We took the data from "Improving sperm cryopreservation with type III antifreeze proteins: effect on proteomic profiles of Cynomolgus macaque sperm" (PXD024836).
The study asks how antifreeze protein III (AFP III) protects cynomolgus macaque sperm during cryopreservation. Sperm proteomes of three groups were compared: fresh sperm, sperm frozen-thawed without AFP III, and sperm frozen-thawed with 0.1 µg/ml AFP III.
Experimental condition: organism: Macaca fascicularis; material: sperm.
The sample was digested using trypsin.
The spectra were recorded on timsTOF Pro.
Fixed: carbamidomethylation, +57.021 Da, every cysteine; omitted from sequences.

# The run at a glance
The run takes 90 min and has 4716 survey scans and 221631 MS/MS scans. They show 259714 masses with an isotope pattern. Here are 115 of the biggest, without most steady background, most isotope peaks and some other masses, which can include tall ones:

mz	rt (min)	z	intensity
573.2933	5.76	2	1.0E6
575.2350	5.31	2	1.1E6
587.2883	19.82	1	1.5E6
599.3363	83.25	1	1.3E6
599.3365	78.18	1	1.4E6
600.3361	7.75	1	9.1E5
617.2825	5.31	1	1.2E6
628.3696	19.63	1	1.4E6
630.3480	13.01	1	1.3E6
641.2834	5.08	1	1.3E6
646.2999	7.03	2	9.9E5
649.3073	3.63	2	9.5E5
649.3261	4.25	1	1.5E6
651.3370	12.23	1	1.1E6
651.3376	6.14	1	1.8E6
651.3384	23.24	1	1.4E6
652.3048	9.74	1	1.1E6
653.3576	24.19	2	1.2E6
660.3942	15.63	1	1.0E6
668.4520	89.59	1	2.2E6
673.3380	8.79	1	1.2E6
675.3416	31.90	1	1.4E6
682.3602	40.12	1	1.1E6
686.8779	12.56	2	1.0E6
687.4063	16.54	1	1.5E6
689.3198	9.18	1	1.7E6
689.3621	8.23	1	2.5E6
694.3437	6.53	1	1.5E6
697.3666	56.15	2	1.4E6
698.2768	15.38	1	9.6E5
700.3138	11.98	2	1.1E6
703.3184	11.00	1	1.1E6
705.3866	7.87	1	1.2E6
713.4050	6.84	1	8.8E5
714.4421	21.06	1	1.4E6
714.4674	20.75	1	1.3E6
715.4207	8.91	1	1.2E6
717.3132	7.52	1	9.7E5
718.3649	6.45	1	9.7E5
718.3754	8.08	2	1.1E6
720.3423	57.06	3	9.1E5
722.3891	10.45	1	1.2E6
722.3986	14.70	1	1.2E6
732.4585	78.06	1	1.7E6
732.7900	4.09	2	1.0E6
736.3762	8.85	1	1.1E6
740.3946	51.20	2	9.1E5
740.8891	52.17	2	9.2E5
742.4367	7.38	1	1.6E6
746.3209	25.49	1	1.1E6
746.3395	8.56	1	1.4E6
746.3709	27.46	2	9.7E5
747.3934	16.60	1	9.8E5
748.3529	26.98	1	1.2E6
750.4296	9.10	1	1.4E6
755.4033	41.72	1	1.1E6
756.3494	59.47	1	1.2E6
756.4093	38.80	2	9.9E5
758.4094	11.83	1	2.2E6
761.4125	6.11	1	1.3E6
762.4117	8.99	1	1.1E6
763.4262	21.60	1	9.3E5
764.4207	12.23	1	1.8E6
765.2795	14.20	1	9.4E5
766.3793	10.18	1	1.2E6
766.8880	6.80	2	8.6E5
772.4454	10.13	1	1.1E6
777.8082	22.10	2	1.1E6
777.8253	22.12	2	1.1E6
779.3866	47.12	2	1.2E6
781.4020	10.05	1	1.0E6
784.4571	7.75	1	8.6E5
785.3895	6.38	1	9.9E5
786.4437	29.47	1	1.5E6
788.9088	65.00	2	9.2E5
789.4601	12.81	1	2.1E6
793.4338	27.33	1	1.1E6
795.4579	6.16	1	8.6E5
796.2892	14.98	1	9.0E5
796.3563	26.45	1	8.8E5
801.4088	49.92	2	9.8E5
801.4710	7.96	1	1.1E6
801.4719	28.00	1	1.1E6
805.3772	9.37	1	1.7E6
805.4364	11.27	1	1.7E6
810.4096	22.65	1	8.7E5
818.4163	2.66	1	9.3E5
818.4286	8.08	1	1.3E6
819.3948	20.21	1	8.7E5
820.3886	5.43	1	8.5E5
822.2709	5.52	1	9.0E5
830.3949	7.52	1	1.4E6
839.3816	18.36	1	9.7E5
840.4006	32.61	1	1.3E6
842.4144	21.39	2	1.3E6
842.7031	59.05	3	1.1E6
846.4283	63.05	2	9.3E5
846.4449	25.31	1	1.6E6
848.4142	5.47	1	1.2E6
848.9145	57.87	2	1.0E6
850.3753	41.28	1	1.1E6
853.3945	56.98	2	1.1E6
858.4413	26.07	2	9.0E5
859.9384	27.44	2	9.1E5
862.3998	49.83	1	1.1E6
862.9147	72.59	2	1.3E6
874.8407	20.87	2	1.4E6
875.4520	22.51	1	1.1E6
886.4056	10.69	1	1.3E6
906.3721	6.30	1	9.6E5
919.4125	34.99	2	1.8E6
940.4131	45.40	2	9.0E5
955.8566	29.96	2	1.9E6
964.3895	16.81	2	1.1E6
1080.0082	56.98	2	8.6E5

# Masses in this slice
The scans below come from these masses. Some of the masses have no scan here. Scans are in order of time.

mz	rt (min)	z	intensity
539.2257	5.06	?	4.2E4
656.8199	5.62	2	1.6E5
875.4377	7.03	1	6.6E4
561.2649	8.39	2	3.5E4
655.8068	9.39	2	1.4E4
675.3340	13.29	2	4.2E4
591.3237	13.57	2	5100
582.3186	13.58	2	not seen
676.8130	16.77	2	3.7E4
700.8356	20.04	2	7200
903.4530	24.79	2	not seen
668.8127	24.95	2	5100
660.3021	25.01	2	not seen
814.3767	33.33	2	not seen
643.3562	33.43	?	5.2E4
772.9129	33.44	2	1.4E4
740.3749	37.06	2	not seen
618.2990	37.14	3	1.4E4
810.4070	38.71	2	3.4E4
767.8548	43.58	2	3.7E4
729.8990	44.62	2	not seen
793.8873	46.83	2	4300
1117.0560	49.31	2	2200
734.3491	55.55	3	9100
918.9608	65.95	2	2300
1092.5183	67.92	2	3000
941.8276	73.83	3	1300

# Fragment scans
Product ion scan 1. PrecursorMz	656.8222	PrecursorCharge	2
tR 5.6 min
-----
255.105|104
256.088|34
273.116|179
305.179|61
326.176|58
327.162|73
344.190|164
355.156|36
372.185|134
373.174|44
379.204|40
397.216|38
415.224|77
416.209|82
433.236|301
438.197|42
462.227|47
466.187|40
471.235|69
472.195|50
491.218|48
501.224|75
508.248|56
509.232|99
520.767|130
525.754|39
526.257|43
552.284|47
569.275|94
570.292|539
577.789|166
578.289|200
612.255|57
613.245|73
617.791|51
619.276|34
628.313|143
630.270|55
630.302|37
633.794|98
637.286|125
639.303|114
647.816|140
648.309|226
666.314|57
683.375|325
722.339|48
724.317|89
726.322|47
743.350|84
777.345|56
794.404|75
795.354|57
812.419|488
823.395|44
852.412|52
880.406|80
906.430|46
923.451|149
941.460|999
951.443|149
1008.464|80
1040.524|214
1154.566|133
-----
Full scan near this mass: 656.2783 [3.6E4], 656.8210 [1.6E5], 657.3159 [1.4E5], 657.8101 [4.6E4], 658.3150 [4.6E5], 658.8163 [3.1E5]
Annotation: 255.11 [b3-H2O]; 256.09 [b3-NH3]; 273.12 [b3]; 305.18 [y3]; 344.19 [a4]; 355.16 [b4-NH3]; 372.19 [b4]; 379.20 [int. LHQ]; 415.22 [y4-H2O]; 416.21 [y4-NH3]; 433.24 [y4]; 462.23 [y8-H2O^2+]; 471.24 [y8^2+]; 472.20 [int. NVEE]; 501.22 [b5]; 508.25 [int. ELHQ]; 509.23 [int. EELH]; 520.77 [y9^2+]; 552.28 [y5-H2O]; 569.28 [y10-NH3^2+]; 570.29 [y5]; 577.79 [y10^2+]; 578.29 [y10^2+ 13C]; 612.26 [b6-H2O]; 613.25 [b6-NH3]; 628.31 [y11^2+]; 630.27 [b6]; 647.82 [precursor-H2O^2+]; 648.31 [precursor-NH3^2+]; 683.38 [y6]; 726.32 [b7-NH3]; 743.35 [b7]; 794.40 [y7-H2O]; 812.42 [y7]; 852.41 [a8]; 880.41 [b8]; 923.45 [y8-H2O]; 941.46 [y8]; 1008.46 [b9]; 1040.52 [y9]; 1154.57 [y10]
Leading candidate: GTNVEELHQSAK
Match confidence: confident

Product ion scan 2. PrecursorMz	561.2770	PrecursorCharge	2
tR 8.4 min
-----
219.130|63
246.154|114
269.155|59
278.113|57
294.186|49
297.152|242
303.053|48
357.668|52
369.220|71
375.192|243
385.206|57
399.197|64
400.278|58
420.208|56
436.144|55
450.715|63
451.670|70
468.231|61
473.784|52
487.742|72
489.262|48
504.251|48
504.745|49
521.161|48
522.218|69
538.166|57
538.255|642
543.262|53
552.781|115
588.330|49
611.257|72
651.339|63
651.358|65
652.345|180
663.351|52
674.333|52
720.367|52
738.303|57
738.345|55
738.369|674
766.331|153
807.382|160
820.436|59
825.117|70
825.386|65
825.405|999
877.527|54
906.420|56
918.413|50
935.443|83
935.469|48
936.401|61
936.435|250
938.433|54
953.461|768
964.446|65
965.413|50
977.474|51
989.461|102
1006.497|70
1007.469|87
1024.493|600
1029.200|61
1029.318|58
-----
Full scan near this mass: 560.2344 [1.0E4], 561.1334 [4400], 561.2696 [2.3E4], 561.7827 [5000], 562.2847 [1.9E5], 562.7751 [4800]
Annotation: 246.15 [y2]; 269.16 [a3]; 297.15 [b3]; 375.19 [y3]; 468.23 [y8-H2O^2+]; 538.26 [y4]; 651.34 [y5]; 720.37 [y6-H2O]; 738.37 [y6]; 807.38 [y7-H2O]; 825.41 [y7]; 935.44 [y8-H2O]; 936.44 [y8-NH3]; 953.46 [y8]; 1006.50 [y9-H2O]; 1007.47 [y9-NH3]; 1024.49 [y9]
Leading candidate: PAQSSLYEAR
Match confidence: confident

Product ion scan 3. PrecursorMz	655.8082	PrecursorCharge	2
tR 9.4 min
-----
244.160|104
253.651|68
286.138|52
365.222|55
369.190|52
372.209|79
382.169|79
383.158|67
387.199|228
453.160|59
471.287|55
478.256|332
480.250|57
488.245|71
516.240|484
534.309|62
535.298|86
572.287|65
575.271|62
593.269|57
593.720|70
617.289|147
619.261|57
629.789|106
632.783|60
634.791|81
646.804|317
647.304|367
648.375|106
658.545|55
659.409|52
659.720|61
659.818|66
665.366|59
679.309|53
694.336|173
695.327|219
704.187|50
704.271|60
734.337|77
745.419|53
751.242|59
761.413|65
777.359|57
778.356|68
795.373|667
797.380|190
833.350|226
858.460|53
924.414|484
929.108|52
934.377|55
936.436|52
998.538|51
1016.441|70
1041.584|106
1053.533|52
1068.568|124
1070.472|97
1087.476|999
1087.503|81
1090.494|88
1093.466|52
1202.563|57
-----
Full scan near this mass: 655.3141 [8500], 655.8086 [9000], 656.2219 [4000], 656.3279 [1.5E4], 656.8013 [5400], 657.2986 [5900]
Annotation: none
Leading candidate: no reliable match

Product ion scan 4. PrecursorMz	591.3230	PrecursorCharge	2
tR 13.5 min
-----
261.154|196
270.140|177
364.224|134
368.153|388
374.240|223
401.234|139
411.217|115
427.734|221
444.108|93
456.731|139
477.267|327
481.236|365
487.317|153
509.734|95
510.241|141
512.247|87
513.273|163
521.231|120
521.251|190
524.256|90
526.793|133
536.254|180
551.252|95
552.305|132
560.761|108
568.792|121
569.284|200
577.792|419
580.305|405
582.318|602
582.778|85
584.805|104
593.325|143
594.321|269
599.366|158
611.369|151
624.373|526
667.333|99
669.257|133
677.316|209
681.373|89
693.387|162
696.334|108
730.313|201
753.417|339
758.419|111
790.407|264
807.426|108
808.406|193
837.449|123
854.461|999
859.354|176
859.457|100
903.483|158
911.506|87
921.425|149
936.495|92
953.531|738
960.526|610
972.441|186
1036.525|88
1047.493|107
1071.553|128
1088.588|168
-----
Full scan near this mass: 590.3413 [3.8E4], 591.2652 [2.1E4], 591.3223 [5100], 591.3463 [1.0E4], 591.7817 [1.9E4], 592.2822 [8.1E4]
Annotation: 261.15 [y2]; 368.15 [int. TEH]; 374.24 [y3]; 411.22 [b4-H2O]; 427.73 [y7^2+]; 477.27 [y8^2+]; 481.24 [int. TEHL]; 487.32 [y4]; 526.79 [y9^2+]; 582.32 [precursor-H2O^2+]; 624.37 [y5]; 677.32 [b6-H2O]; 753.42 [y6]; 790.41 [b7-H2O]; 808.41 [b7]; 854.46 [y7]; 903.48 [b8-H2O]; 936.50 [y8-NH3]; 953.53 [y8]
Leading candidate: EVVTEHLINK
Match confidence: confident

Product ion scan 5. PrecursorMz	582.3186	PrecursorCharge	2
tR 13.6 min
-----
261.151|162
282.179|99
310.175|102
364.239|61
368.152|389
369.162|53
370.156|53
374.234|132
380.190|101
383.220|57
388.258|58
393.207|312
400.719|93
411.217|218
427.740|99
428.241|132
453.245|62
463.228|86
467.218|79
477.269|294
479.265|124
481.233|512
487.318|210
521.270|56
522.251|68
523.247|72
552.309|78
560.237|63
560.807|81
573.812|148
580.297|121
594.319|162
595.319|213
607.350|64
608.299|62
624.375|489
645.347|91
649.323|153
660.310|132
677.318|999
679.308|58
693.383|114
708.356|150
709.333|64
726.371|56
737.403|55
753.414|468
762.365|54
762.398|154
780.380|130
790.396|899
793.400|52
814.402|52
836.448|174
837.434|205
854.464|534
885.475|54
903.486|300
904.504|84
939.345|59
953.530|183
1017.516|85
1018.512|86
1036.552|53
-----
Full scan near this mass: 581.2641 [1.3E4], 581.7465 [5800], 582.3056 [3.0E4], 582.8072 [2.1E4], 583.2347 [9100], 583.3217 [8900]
Compared with scan 4, this peptide measures about 18.01 Da lighter. Shared peaks include that scan's y3, y4, y5, y6, y7, y7^2+, y8 and y8^2+. Shifted by that mass: scan 4's b7 to 790.40.
Annotation: 261.15 [y2]; 282.18 [a3]; 310.18 [b3]; 368.15 [int. TEH]; 374.23 [y3]; 380.19 [int. EHL]; 393.21 [b4-H2O]; 411.22 [b4]; 427.74 [y7^2+]; 467.22 [int. VTEH]; 477.27 [y8^2+]; 481.23 [int. TEHL]; 487.32 [y4]; 522.25 [b5-H2O]; 573.81 [precursor-NH3^2+]; 607.35 [y5-NH3]; 624.38 [y5]; 649.32 [a6]; 677.32 [b6]; 753.41 [y6]; 790.40 [b7]; 836.45 [y7-H2O]; 837.43 [y7-NH3]; 854.46 [y7]; 885.48 [b8-H2O]; 903.49 [b8]; 953.53 [y8]; 1017.52 [b9]; 1018.51 [b9 13C]
Leading candidate: [-18.0106]-EVVTEHLINK
Match confidence: leaning

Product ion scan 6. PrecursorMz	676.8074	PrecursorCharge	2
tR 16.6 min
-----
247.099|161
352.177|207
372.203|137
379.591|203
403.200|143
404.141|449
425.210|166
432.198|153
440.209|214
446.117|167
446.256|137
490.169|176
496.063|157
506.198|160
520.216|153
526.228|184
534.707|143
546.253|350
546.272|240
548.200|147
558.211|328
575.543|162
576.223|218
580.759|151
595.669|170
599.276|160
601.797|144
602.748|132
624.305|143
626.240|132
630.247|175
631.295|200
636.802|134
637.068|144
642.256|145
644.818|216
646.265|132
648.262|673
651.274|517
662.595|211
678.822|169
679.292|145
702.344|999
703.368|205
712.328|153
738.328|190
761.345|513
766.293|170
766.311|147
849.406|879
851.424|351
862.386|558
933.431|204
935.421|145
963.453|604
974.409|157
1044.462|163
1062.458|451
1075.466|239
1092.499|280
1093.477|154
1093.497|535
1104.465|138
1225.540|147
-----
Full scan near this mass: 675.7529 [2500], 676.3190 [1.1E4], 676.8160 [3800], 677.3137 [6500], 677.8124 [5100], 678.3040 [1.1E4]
Annotation: 425.21 [y7^2+]; 440.21 [b4-CH4SO]; 546.25 [y4]; 651.27 [b5]; 702.34 [y6]; 849.41 [y7]; 935.42 [b8]; 963.45 [y8]; 1075.47 [y9-NH3]; 1092.50 [y9]
Leading candidate: LM[+15.9949]ENFGVQENR
Match confidence: confident

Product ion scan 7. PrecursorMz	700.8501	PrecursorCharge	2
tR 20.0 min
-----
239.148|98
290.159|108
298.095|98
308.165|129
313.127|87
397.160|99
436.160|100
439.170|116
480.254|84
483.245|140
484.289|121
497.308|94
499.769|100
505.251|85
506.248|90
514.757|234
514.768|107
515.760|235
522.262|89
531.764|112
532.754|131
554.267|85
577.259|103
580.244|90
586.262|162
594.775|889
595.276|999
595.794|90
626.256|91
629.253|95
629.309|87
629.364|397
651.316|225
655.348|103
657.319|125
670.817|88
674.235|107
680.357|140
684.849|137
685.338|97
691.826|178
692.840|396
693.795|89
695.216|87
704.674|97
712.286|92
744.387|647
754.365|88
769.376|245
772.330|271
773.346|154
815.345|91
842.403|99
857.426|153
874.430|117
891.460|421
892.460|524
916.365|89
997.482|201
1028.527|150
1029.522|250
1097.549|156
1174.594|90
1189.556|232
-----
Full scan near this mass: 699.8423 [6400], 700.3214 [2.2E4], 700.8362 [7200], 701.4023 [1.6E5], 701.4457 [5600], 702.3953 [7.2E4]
Annotation: 506.25 [y8-NH3^2+]; 514.77 [y8^2+]; 586.26 [y9-NH3^2+]; 594.78 [y9^2+]; 595.28 [y9^2+ 13C]; 629.36 [y5]; 651.32 [y10^2+]; 657.32 [b5]; 744.39 [y6]; 772.33 [b6]; 874.43 [y7-NH3]; 891.46 [y7]; 1028.53 [y8]
Leading candidate: VICHFDNQLVR
Match confidence: confident

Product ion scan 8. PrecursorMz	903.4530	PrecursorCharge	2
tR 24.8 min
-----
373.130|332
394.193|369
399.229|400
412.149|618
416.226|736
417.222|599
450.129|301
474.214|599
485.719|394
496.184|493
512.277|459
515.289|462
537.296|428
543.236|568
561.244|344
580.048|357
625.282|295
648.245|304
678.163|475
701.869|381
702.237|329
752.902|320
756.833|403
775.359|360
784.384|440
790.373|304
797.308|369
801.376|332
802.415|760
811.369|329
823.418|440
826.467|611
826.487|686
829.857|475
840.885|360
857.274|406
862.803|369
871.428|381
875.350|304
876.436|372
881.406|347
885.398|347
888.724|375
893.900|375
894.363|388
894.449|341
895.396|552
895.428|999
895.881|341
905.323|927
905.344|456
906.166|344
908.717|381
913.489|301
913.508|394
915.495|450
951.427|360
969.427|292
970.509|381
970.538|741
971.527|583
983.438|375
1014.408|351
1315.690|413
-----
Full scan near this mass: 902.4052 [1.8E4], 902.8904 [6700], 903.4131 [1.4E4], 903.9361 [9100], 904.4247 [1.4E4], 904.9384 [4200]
Annotation: 416.23 [y4]; 474.21 [b5-H2O]; 515.29 [y5]; 561.24 [b6-H2O]; 802.42 [y17^2+]; 826.49 [y8]; 894.45 [precursor-H2O^2+]; 913.51 [y9]; 970.54 [y10]
Leading candidate: TTTTSSSGLGSPTIVGSPR
Match confidence: fairly confident

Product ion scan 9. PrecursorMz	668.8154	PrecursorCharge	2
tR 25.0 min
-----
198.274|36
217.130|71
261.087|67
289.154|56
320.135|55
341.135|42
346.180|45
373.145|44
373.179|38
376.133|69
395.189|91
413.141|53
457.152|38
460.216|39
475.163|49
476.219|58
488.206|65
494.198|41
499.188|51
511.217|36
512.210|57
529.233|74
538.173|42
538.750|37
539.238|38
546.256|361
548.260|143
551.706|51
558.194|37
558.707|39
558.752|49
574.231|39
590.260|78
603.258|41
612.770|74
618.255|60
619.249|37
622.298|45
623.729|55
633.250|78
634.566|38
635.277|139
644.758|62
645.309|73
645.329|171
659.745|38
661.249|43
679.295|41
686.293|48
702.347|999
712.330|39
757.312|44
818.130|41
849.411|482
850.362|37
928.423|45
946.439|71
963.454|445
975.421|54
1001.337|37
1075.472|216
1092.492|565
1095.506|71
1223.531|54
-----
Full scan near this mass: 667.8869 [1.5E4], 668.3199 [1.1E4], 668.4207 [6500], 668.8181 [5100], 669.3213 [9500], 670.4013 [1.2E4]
Against scan 6, the neutral mass is about 15.98 Da lighter. Shared peaks include that scan's y4, y6, y7, y8 and y9. Shifted by that mass: scan 6's b5 to 635.28.
Annotation: 261.09 [int. ME]; 346.18 [a3]; 460.22 [a4]; 488.21 [b4]; 529.23 [y4-NH3]; 546.26 [y4]; 603.26 [y10-H2O^2+]; 618.26 [b5-NH3]; 635.28 [b5]; 645.33 [y5]; 702.35 [y6]; 849.41 [y7]; 963.45 [y8]; 1075.47 [y9-NH3]; 1092.49 [y9]; 1223.53 [y10]
Leading candidate: LMENFGVQENR
Match confidence: confident

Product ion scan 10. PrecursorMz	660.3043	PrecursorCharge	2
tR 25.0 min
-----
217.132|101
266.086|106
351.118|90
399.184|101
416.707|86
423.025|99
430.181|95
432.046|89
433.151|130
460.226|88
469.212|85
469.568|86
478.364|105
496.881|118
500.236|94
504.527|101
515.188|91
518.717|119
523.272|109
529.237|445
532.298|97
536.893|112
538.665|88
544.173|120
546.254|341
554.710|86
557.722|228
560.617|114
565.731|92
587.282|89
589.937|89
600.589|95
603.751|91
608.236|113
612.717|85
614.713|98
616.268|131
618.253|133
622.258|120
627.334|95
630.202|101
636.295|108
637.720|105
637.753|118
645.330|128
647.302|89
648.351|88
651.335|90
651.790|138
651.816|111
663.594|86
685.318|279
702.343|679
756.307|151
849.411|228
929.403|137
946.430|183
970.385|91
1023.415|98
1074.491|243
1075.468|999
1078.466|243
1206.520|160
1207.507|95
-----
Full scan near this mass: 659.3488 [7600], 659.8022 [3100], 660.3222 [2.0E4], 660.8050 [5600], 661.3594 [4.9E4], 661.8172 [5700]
Compared with scan 9, this peptide measures about 17.02 Da lighter. Shared peaks include scan 9's y4, y5, y6 and y7. Moved by the same mass: scan 9's b5 to 618.25, y8 to 946.43, y9 to 1075.47, y10 to 1206.52.
Annotation: 217.13 [a2]; 529.24 [y4-NH3]; 546.25 [y4]; 603.75 [y10^2+]; 618.25 [b5]; 645.33 [y5]; 651.79 [precursor-NH3^2+]; 685.32 [y6-NH3]; 702.34 [y6]; 849.41 [y7]; 929.40 [y8-NH3]; 946.43 [y8]; 1075.47 [y9]; 1206.52 [y10]
Leading candidate: LMEN[-17.0265]FGVQENR
Match confidence: leaning

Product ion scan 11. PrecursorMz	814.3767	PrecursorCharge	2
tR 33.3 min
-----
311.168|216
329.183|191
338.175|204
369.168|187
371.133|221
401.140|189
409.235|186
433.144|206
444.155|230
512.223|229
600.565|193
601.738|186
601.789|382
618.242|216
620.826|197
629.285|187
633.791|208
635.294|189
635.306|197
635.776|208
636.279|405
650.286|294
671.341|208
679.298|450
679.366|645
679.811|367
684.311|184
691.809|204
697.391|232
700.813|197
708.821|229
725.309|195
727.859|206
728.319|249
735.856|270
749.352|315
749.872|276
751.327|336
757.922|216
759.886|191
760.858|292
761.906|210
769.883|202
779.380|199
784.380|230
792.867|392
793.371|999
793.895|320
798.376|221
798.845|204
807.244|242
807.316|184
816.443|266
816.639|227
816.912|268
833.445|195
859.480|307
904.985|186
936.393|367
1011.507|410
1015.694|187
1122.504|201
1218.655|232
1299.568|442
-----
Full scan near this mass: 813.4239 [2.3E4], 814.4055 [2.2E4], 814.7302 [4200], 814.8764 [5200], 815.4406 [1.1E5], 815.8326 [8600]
Annotation: 311.17 [b3-H2O]; 329.18 [b3]; 338.18 [y2]; 618.24 [b5]; 650.29 [y9^2+]; 679.37 [y5]; 691.81 [y10-H2O^2+]; 700.81 [y10^2+]; 833.45 [y6-NH3]; 1122.50 [y8-NH3]; 1299.57 [y9]
Leading candidate: NLTCECK[+43.0058]DLIYR
Match confidence: doubtful

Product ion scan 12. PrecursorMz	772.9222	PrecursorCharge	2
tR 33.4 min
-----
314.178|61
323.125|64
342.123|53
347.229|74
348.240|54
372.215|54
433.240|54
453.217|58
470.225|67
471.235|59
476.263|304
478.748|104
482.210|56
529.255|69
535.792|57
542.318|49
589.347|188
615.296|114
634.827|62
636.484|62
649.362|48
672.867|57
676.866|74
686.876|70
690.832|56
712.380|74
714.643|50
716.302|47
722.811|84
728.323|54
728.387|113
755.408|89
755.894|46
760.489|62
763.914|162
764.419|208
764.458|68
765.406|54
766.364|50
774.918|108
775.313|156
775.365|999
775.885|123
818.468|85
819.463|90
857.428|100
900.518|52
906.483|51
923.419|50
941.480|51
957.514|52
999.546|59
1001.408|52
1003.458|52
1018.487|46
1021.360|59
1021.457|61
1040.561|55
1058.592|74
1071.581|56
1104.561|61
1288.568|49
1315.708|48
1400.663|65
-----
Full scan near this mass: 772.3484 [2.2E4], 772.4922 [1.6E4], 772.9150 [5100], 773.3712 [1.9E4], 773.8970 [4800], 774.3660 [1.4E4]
Annotation: 347.23 [y3]; 470.23 [b4-NH3]; 476.26 [y4]; 478.75 [b8^2+]; 589.35 [y5]; 615.30 [b5]; 634.83 [b11-NH3^2+]; 649.36 [y11-H2O^2+]; 728.39 [b6]; 763.91 [precursor-H2O^2+]; 764.42 [precursor-NH3^2+]; 857.43 [b7]; 1058.59 [y9]; 1315.71 [y11]
Leading candidate: KTQEQLEVLESLK
Match confidence: confident

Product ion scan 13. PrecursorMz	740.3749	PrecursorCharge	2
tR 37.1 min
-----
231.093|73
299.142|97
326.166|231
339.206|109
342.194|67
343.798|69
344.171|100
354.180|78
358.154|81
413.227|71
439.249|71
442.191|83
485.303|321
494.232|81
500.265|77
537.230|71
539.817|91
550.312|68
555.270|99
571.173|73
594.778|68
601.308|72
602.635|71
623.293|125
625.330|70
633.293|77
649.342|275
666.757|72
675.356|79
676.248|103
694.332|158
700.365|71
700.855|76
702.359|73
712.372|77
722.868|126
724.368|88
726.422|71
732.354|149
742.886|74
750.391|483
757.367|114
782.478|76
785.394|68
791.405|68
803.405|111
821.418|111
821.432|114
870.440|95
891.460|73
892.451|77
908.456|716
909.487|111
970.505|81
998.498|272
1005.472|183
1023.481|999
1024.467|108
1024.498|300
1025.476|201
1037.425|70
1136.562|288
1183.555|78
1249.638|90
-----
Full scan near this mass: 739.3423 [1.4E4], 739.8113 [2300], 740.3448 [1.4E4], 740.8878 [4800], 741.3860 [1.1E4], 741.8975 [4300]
Annotation: 231.09 [b2]; 326.17 [b3-H2O]; 439.25 [b4-H2O]; 625.33 [y12^2+]; 649.34 [y6]; 750.39 [y7]; 803.41 [y8-H2O]; 821.43 [y8]; 908.46 [y9]; 1005.47 [y10-H2O]; 1023.48 [y10]; 1136.56 [y11]; 1249.64 [y12]
Leading candidate: ETLLN[+0.9840]SATTSLNSK
Match confidence: confident

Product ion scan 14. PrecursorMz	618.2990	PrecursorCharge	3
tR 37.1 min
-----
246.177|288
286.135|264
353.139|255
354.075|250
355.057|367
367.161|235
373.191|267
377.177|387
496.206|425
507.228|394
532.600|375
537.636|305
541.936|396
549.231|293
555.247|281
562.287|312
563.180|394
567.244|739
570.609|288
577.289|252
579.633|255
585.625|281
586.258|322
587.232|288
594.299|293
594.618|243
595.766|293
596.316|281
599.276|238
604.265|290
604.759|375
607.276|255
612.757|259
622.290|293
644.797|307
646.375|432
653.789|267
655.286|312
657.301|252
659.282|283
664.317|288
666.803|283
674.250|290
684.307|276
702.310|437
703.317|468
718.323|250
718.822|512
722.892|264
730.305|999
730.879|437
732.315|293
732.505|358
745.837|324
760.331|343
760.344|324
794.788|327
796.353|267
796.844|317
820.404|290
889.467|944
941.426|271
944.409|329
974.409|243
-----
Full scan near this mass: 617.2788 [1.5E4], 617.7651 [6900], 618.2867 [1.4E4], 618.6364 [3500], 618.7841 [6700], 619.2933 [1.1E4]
Annotation: 246.18 [y2]; 496.21 [b5]; 532.60 [y14^3+]; 549.23 [b6-H2O]; 562.29 [y10^2+]; 567.24 [b6]; 594.62 [y16^3+]; 604.27 [b11^2+]; 644.80 [b12-H2O^2+]; 646.38 [y6]; 653.79 [b12^2+]; 702.31 [a7]; 718.32 [b13^2+]; 730.31 [b7]; 889.47 [y8]
Leading candidate: AGEHTAYPHGWVETAVK
Match confidence: fairly confident

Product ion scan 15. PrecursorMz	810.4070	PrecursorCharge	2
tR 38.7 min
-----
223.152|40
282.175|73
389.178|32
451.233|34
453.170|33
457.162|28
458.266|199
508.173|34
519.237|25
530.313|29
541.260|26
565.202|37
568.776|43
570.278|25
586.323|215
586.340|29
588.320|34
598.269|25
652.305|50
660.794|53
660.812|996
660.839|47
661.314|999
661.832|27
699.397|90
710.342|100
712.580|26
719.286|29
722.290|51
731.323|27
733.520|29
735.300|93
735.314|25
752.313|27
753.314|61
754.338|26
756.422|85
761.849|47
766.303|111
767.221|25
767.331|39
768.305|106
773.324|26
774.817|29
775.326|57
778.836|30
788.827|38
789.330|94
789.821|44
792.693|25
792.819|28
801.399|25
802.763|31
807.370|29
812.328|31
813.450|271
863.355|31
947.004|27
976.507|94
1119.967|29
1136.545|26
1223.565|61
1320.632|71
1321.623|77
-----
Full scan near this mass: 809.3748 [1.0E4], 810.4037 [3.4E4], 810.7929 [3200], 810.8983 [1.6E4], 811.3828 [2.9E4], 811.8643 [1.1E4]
Annotation: 282.18 [b3-H2O]; 458.27 [y4]; 565.20 [int. PSCYG]; 568.78 [y11^2+]; 586.32 [y6]; 652.31 [y13-NH3^2+]; 660.81 [y13^2+]; 661.31 [y13^2+ 13C]; 699.40 [y7]; 710.34 [y14^2+]; 756.42 [y8]; 801.40 [precursor-H2O^2+]; 807.37 [b7]; 813.45 [y9]; 976.51 [y10]; 1136.55 [y11]; 1223.57 [y12]; 1320.63 [y13]
Leading candidate: ISVPSCYGGIGAPVSR
Match confidence: confident

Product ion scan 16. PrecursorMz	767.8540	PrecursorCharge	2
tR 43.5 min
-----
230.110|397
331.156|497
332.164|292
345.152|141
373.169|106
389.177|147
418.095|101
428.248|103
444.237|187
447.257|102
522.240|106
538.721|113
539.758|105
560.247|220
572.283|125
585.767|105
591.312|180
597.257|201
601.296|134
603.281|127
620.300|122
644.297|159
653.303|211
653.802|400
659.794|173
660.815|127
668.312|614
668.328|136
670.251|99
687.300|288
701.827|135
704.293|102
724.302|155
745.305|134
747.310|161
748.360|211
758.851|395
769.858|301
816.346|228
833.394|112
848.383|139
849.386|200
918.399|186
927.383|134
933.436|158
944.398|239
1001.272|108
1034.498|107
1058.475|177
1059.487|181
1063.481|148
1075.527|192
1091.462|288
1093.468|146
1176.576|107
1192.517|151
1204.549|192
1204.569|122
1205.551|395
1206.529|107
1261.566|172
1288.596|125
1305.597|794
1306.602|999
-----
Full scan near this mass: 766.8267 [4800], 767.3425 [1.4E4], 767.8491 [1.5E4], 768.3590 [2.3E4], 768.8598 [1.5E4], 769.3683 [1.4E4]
Annotation: 230.11 [y2]; 331.16 [y3]; 373.17 [b3]; 444.24 [y4]; 591.31 [y5]; 644.30 [b10-H2O^2+]; 653.30 [b10^2+]; 687.30 [b5]; 701.83 [b11^2+]; 758.85 [precursor-H2O^2+]; 816.35 [b6]; 927.38 [b7-NH3]; 944.40 [b7]; 1091.46 [b8]; 1204.57 [b9]; 1288.60 [b10-NH3]; 1305.60 [b10]; 1306.60 [b10 13C]
Leading candidate: DKEWQEQFLTPN
Match confidence: confident

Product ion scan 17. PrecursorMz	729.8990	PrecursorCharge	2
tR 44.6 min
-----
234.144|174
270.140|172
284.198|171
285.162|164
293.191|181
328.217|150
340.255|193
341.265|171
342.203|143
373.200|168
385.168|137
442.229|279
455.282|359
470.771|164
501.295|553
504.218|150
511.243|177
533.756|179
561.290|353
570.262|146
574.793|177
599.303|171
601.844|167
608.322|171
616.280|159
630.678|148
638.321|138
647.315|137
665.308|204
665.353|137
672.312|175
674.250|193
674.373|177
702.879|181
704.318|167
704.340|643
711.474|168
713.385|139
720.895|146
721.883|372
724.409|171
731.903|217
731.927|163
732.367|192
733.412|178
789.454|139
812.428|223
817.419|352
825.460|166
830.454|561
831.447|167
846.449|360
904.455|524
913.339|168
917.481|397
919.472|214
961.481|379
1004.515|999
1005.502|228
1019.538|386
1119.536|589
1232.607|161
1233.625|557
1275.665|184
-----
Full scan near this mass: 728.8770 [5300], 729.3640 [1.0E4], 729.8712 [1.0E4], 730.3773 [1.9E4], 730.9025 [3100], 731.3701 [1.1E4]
Annotation: 234.14 [y2]; 340.26 [b3]; 455.28 [b4]; 501.30 [y5]; 599.30 [y6-NH3]; 720.90 [precursor-H2O^2+]; 825.46 [b8-H2O]; 830.45 [y8]; 917.48 [y9]; 1004.52 [y10]; 1119.54 [y11]; 1232.61 [y12]
Leading candidate: LLIDSSTIDPAVSK
Match confidence: fairly confident

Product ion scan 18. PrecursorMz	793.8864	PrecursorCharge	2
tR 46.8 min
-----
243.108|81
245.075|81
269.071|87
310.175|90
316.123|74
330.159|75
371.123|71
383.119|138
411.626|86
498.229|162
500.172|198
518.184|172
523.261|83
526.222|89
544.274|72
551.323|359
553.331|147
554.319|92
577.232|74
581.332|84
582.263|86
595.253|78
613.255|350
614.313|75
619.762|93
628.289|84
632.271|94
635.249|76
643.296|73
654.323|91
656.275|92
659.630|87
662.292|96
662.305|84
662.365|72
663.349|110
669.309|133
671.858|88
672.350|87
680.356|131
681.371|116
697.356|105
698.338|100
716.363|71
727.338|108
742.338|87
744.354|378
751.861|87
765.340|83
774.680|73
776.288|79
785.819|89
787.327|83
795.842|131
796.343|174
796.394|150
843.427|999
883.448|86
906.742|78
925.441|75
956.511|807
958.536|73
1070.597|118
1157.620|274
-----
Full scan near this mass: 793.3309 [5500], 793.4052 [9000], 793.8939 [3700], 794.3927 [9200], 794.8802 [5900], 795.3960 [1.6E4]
Annotation: 245.08 [b2]; 500.17 [b4-H2O]; 518.18 [b4]; 551.32 [y5]; 613.26 [b5-H2O]; 662.31 [b11-H2O^2+]; 662.37 [y6-H2O]; 663.35 [y6-NH3]; 671.86 [y11^2+]; 680.36 [y6]; 744.35 [b6]; 843.43 [y7]; 956.51 [y8]
Leading candidate: DEWSLIYEPAHVK
Match confidence: fairly confident

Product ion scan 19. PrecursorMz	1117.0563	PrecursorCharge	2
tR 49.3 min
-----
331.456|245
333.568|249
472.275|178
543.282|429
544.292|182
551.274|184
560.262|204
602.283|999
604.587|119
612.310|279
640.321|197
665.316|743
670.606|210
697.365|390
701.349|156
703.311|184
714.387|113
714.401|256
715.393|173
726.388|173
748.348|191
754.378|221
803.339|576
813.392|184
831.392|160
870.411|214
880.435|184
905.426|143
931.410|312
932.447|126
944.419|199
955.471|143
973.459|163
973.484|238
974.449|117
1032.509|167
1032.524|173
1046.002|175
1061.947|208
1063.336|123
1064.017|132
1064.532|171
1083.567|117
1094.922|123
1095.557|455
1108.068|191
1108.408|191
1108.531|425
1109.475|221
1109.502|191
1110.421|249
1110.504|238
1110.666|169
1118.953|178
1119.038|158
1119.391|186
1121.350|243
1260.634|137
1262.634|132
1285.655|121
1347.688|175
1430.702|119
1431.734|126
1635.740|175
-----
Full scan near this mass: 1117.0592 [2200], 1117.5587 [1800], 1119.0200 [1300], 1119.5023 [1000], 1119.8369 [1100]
Annotation: 544.29 [int. CVLK[+43.0058]]; 551.27 [y4]; 640.32 [b12-H2O^2+]; 665.32 [y5]; 697.37 [b6-NH3]; 714.40 [b6]; 754.38 [b7-NH3]; 955.47 [b9-H2O]; 973.48 [b9]; 1064.53 [y9]; 1108.07 [precursor-H2O^2+]; 1260.63 [y11]; 1347.69 [y12]
Leading candidate: AVCVLK[+43.0058]GDSPVQGTINFEQK
Match confidence: tentative

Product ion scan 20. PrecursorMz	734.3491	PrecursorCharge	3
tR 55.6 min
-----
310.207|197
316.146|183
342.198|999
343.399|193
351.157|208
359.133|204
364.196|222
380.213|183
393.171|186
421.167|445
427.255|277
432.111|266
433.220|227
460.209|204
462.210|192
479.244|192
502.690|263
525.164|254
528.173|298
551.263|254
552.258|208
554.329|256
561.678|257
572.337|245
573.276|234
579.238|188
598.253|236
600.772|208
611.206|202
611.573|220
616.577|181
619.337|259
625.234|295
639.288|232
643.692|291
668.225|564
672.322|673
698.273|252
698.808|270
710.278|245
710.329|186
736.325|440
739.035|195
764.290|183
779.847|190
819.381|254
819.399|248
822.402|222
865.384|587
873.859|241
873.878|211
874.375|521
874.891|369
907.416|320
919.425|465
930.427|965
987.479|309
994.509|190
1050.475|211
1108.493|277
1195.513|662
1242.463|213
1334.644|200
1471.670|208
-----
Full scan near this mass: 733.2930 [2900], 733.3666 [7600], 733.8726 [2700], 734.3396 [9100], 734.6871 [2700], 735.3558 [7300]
Annotation: 316.15 [int. LSD]; 342.20 [b3]; 393.17 [int. SFTG]; 598.25 [y11^2+]; 672.32 [y6]; 736.33 [y13^2+]; 779.85 [y14^2+]; 819.40 [y7]; 865.38 [y16-NH3^2+]; 873.88 [y16^2+]; 930.43 [y17^2+]; 1108.49 [y10]; 1195.51 [y11]; 1471.67 [y13]
Leading candidate: DLLLTSSYLSDSSFTGEHTK
Match confidence: fairly confident

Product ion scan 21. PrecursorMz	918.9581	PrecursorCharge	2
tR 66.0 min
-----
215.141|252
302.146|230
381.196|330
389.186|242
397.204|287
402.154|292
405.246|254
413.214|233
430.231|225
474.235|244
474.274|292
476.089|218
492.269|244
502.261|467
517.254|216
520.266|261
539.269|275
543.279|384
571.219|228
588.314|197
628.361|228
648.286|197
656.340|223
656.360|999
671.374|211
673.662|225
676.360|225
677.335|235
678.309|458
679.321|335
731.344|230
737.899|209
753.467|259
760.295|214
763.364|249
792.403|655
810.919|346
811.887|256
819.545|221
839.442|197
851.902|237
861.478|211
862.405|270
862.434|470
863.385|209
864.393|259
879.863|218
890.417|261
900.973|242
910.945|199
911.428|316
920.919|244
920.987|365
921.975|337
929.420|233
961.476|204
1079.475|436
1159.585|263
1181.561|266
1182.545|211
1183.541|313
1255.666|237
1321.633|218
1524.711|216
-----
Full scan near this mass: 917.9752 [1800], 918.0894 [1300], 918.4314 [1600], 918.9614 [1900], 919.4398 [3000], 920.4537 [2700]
Annotation: none
Leading candidate: unassigned

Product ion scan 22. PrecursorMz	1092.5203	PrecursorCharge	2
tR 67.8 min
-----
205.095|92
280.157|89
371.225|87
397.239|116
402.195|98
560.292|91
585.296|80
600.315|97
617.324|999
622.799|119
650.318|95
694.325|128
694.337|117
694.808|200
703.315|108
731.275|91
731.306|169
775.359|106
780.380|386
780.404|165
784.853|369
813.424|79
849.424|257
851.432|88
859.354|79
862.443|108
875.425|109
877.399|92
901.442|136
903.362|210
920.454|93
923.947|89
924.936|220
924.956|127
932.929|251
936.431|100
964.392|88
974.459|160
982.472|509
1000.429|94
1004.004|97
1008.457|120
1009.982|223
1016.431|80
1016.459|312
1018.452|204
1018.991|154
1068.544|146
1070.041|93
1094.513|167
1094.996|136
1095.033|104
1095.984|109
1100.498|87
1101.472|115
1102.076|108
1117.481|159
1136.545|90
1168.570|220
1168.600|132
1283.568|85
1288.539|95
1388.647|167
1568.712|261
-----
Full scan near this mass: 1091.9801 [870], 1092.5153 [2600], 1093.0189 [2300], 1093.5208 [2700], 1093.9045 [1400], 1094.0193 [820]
Annotation: 617.32 [y6]; 731.31 [b7]; 780.40 [y7]; 1016.46 [b10]; 1100.50 [b11-NH3]; 1168.60 [y11]
Leading candidate: TNSAENNTAITSTVYPSLVAM
Match confidence: tentative

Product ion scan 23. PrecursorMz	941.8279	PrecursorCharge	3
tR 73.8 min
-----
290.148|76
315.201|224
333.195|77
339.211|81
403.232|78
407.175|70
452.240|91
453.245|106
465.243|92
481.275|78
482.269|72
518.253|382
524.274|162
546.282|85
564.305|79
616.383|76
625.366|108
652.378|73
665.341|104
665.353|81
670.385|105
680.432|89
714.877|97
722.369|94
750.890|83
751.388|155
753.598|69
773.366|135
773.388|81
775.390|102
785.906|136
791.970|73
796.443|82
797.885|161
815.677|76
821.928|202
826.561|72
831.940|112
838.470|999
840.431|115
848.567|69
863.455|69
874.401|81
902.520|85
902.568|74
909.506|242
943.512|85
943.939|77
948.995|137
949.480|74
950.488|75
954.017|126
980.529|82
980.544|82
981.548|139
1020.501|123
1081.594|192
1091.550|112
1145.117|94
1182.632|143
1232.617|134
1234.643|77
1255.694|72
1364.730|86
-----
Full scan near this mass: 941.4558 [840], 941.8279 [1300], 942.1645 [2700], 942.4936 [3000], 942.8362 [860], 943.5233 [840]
Annotation: 315.20 [y3]; 403.23 [b4]; 453.25 [int. PAAAAA]; 482.27 [y12-NH3^2+]; 518.25 [b5]; 670.39 [y8]; 773.39 [b8]; 796.44 [y19^2+]; 831.94 [y20^2+]; 838.47 [y10]; 909.51 [y11]; 943.51 [y23-H2O^2+]; 980.54 [y12]; 1081.59 [y13]; 1145.12 [y27-NH3^2+]; 1182.63 [y14]; 1232.62 [b13]
Leading candidate: AFLADPSAFVAAAPVAAATTAAPAAAAAAPAK
Match confidence: fairly confident

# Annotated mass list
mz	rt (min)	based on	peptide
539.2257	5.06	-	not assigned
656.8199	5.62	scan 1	GTNVEELHQSAK
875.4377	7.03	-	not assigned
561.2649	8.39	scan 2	PAQSSLYEAR
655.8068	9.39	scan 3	not assigned
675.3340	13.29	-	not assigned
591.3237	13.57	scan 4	EVVTEHLINK
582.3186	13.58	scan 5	[-18.0106]-EVVTEHLINK (uncertain)
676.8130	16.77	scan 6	LM[+15.9949]ENFGVQENR
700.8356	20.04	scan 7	VICHFDNQLVR
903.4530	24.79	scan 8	TTTTSSSGLGSPTIVGSPR
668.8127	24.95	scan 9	LMENFGVQENR
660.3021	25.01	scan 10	LMEN[-17.0265]FGVQENR (uncertain)
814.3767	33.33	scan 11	NLTCECK[+43.0058]DLIYR (only a guess)
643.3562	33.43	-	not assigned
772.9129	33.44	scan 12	KTQEQLEVLESLK
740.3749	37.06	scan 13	ETLLN[+0.9840]SATTSLNSK
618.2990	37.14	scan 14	AGEHTAYPHGWVETAVK
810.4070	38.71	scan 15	ISVPSCYGGIGAPVSR
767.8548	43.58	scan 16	DKEWQEQFLTPN
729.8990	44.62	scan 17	LLIDSSTIDPAVSK
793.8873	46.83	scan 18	DEWSLIYEPAHVK
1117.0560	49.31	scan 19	AVCVLK[+43.0058]GDSPVQGTINFEQK (only a guess)
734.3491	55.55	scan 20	DLLLTSSYLSDSSFTGEHTK
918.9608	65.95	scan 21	not assigned
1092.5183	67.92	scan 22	TNSAENNTAITSTVYPSLVAM (only a guess)
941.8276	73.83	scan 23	AFLADPSAFVAAAPVAAATTAAPAAAAAAPAK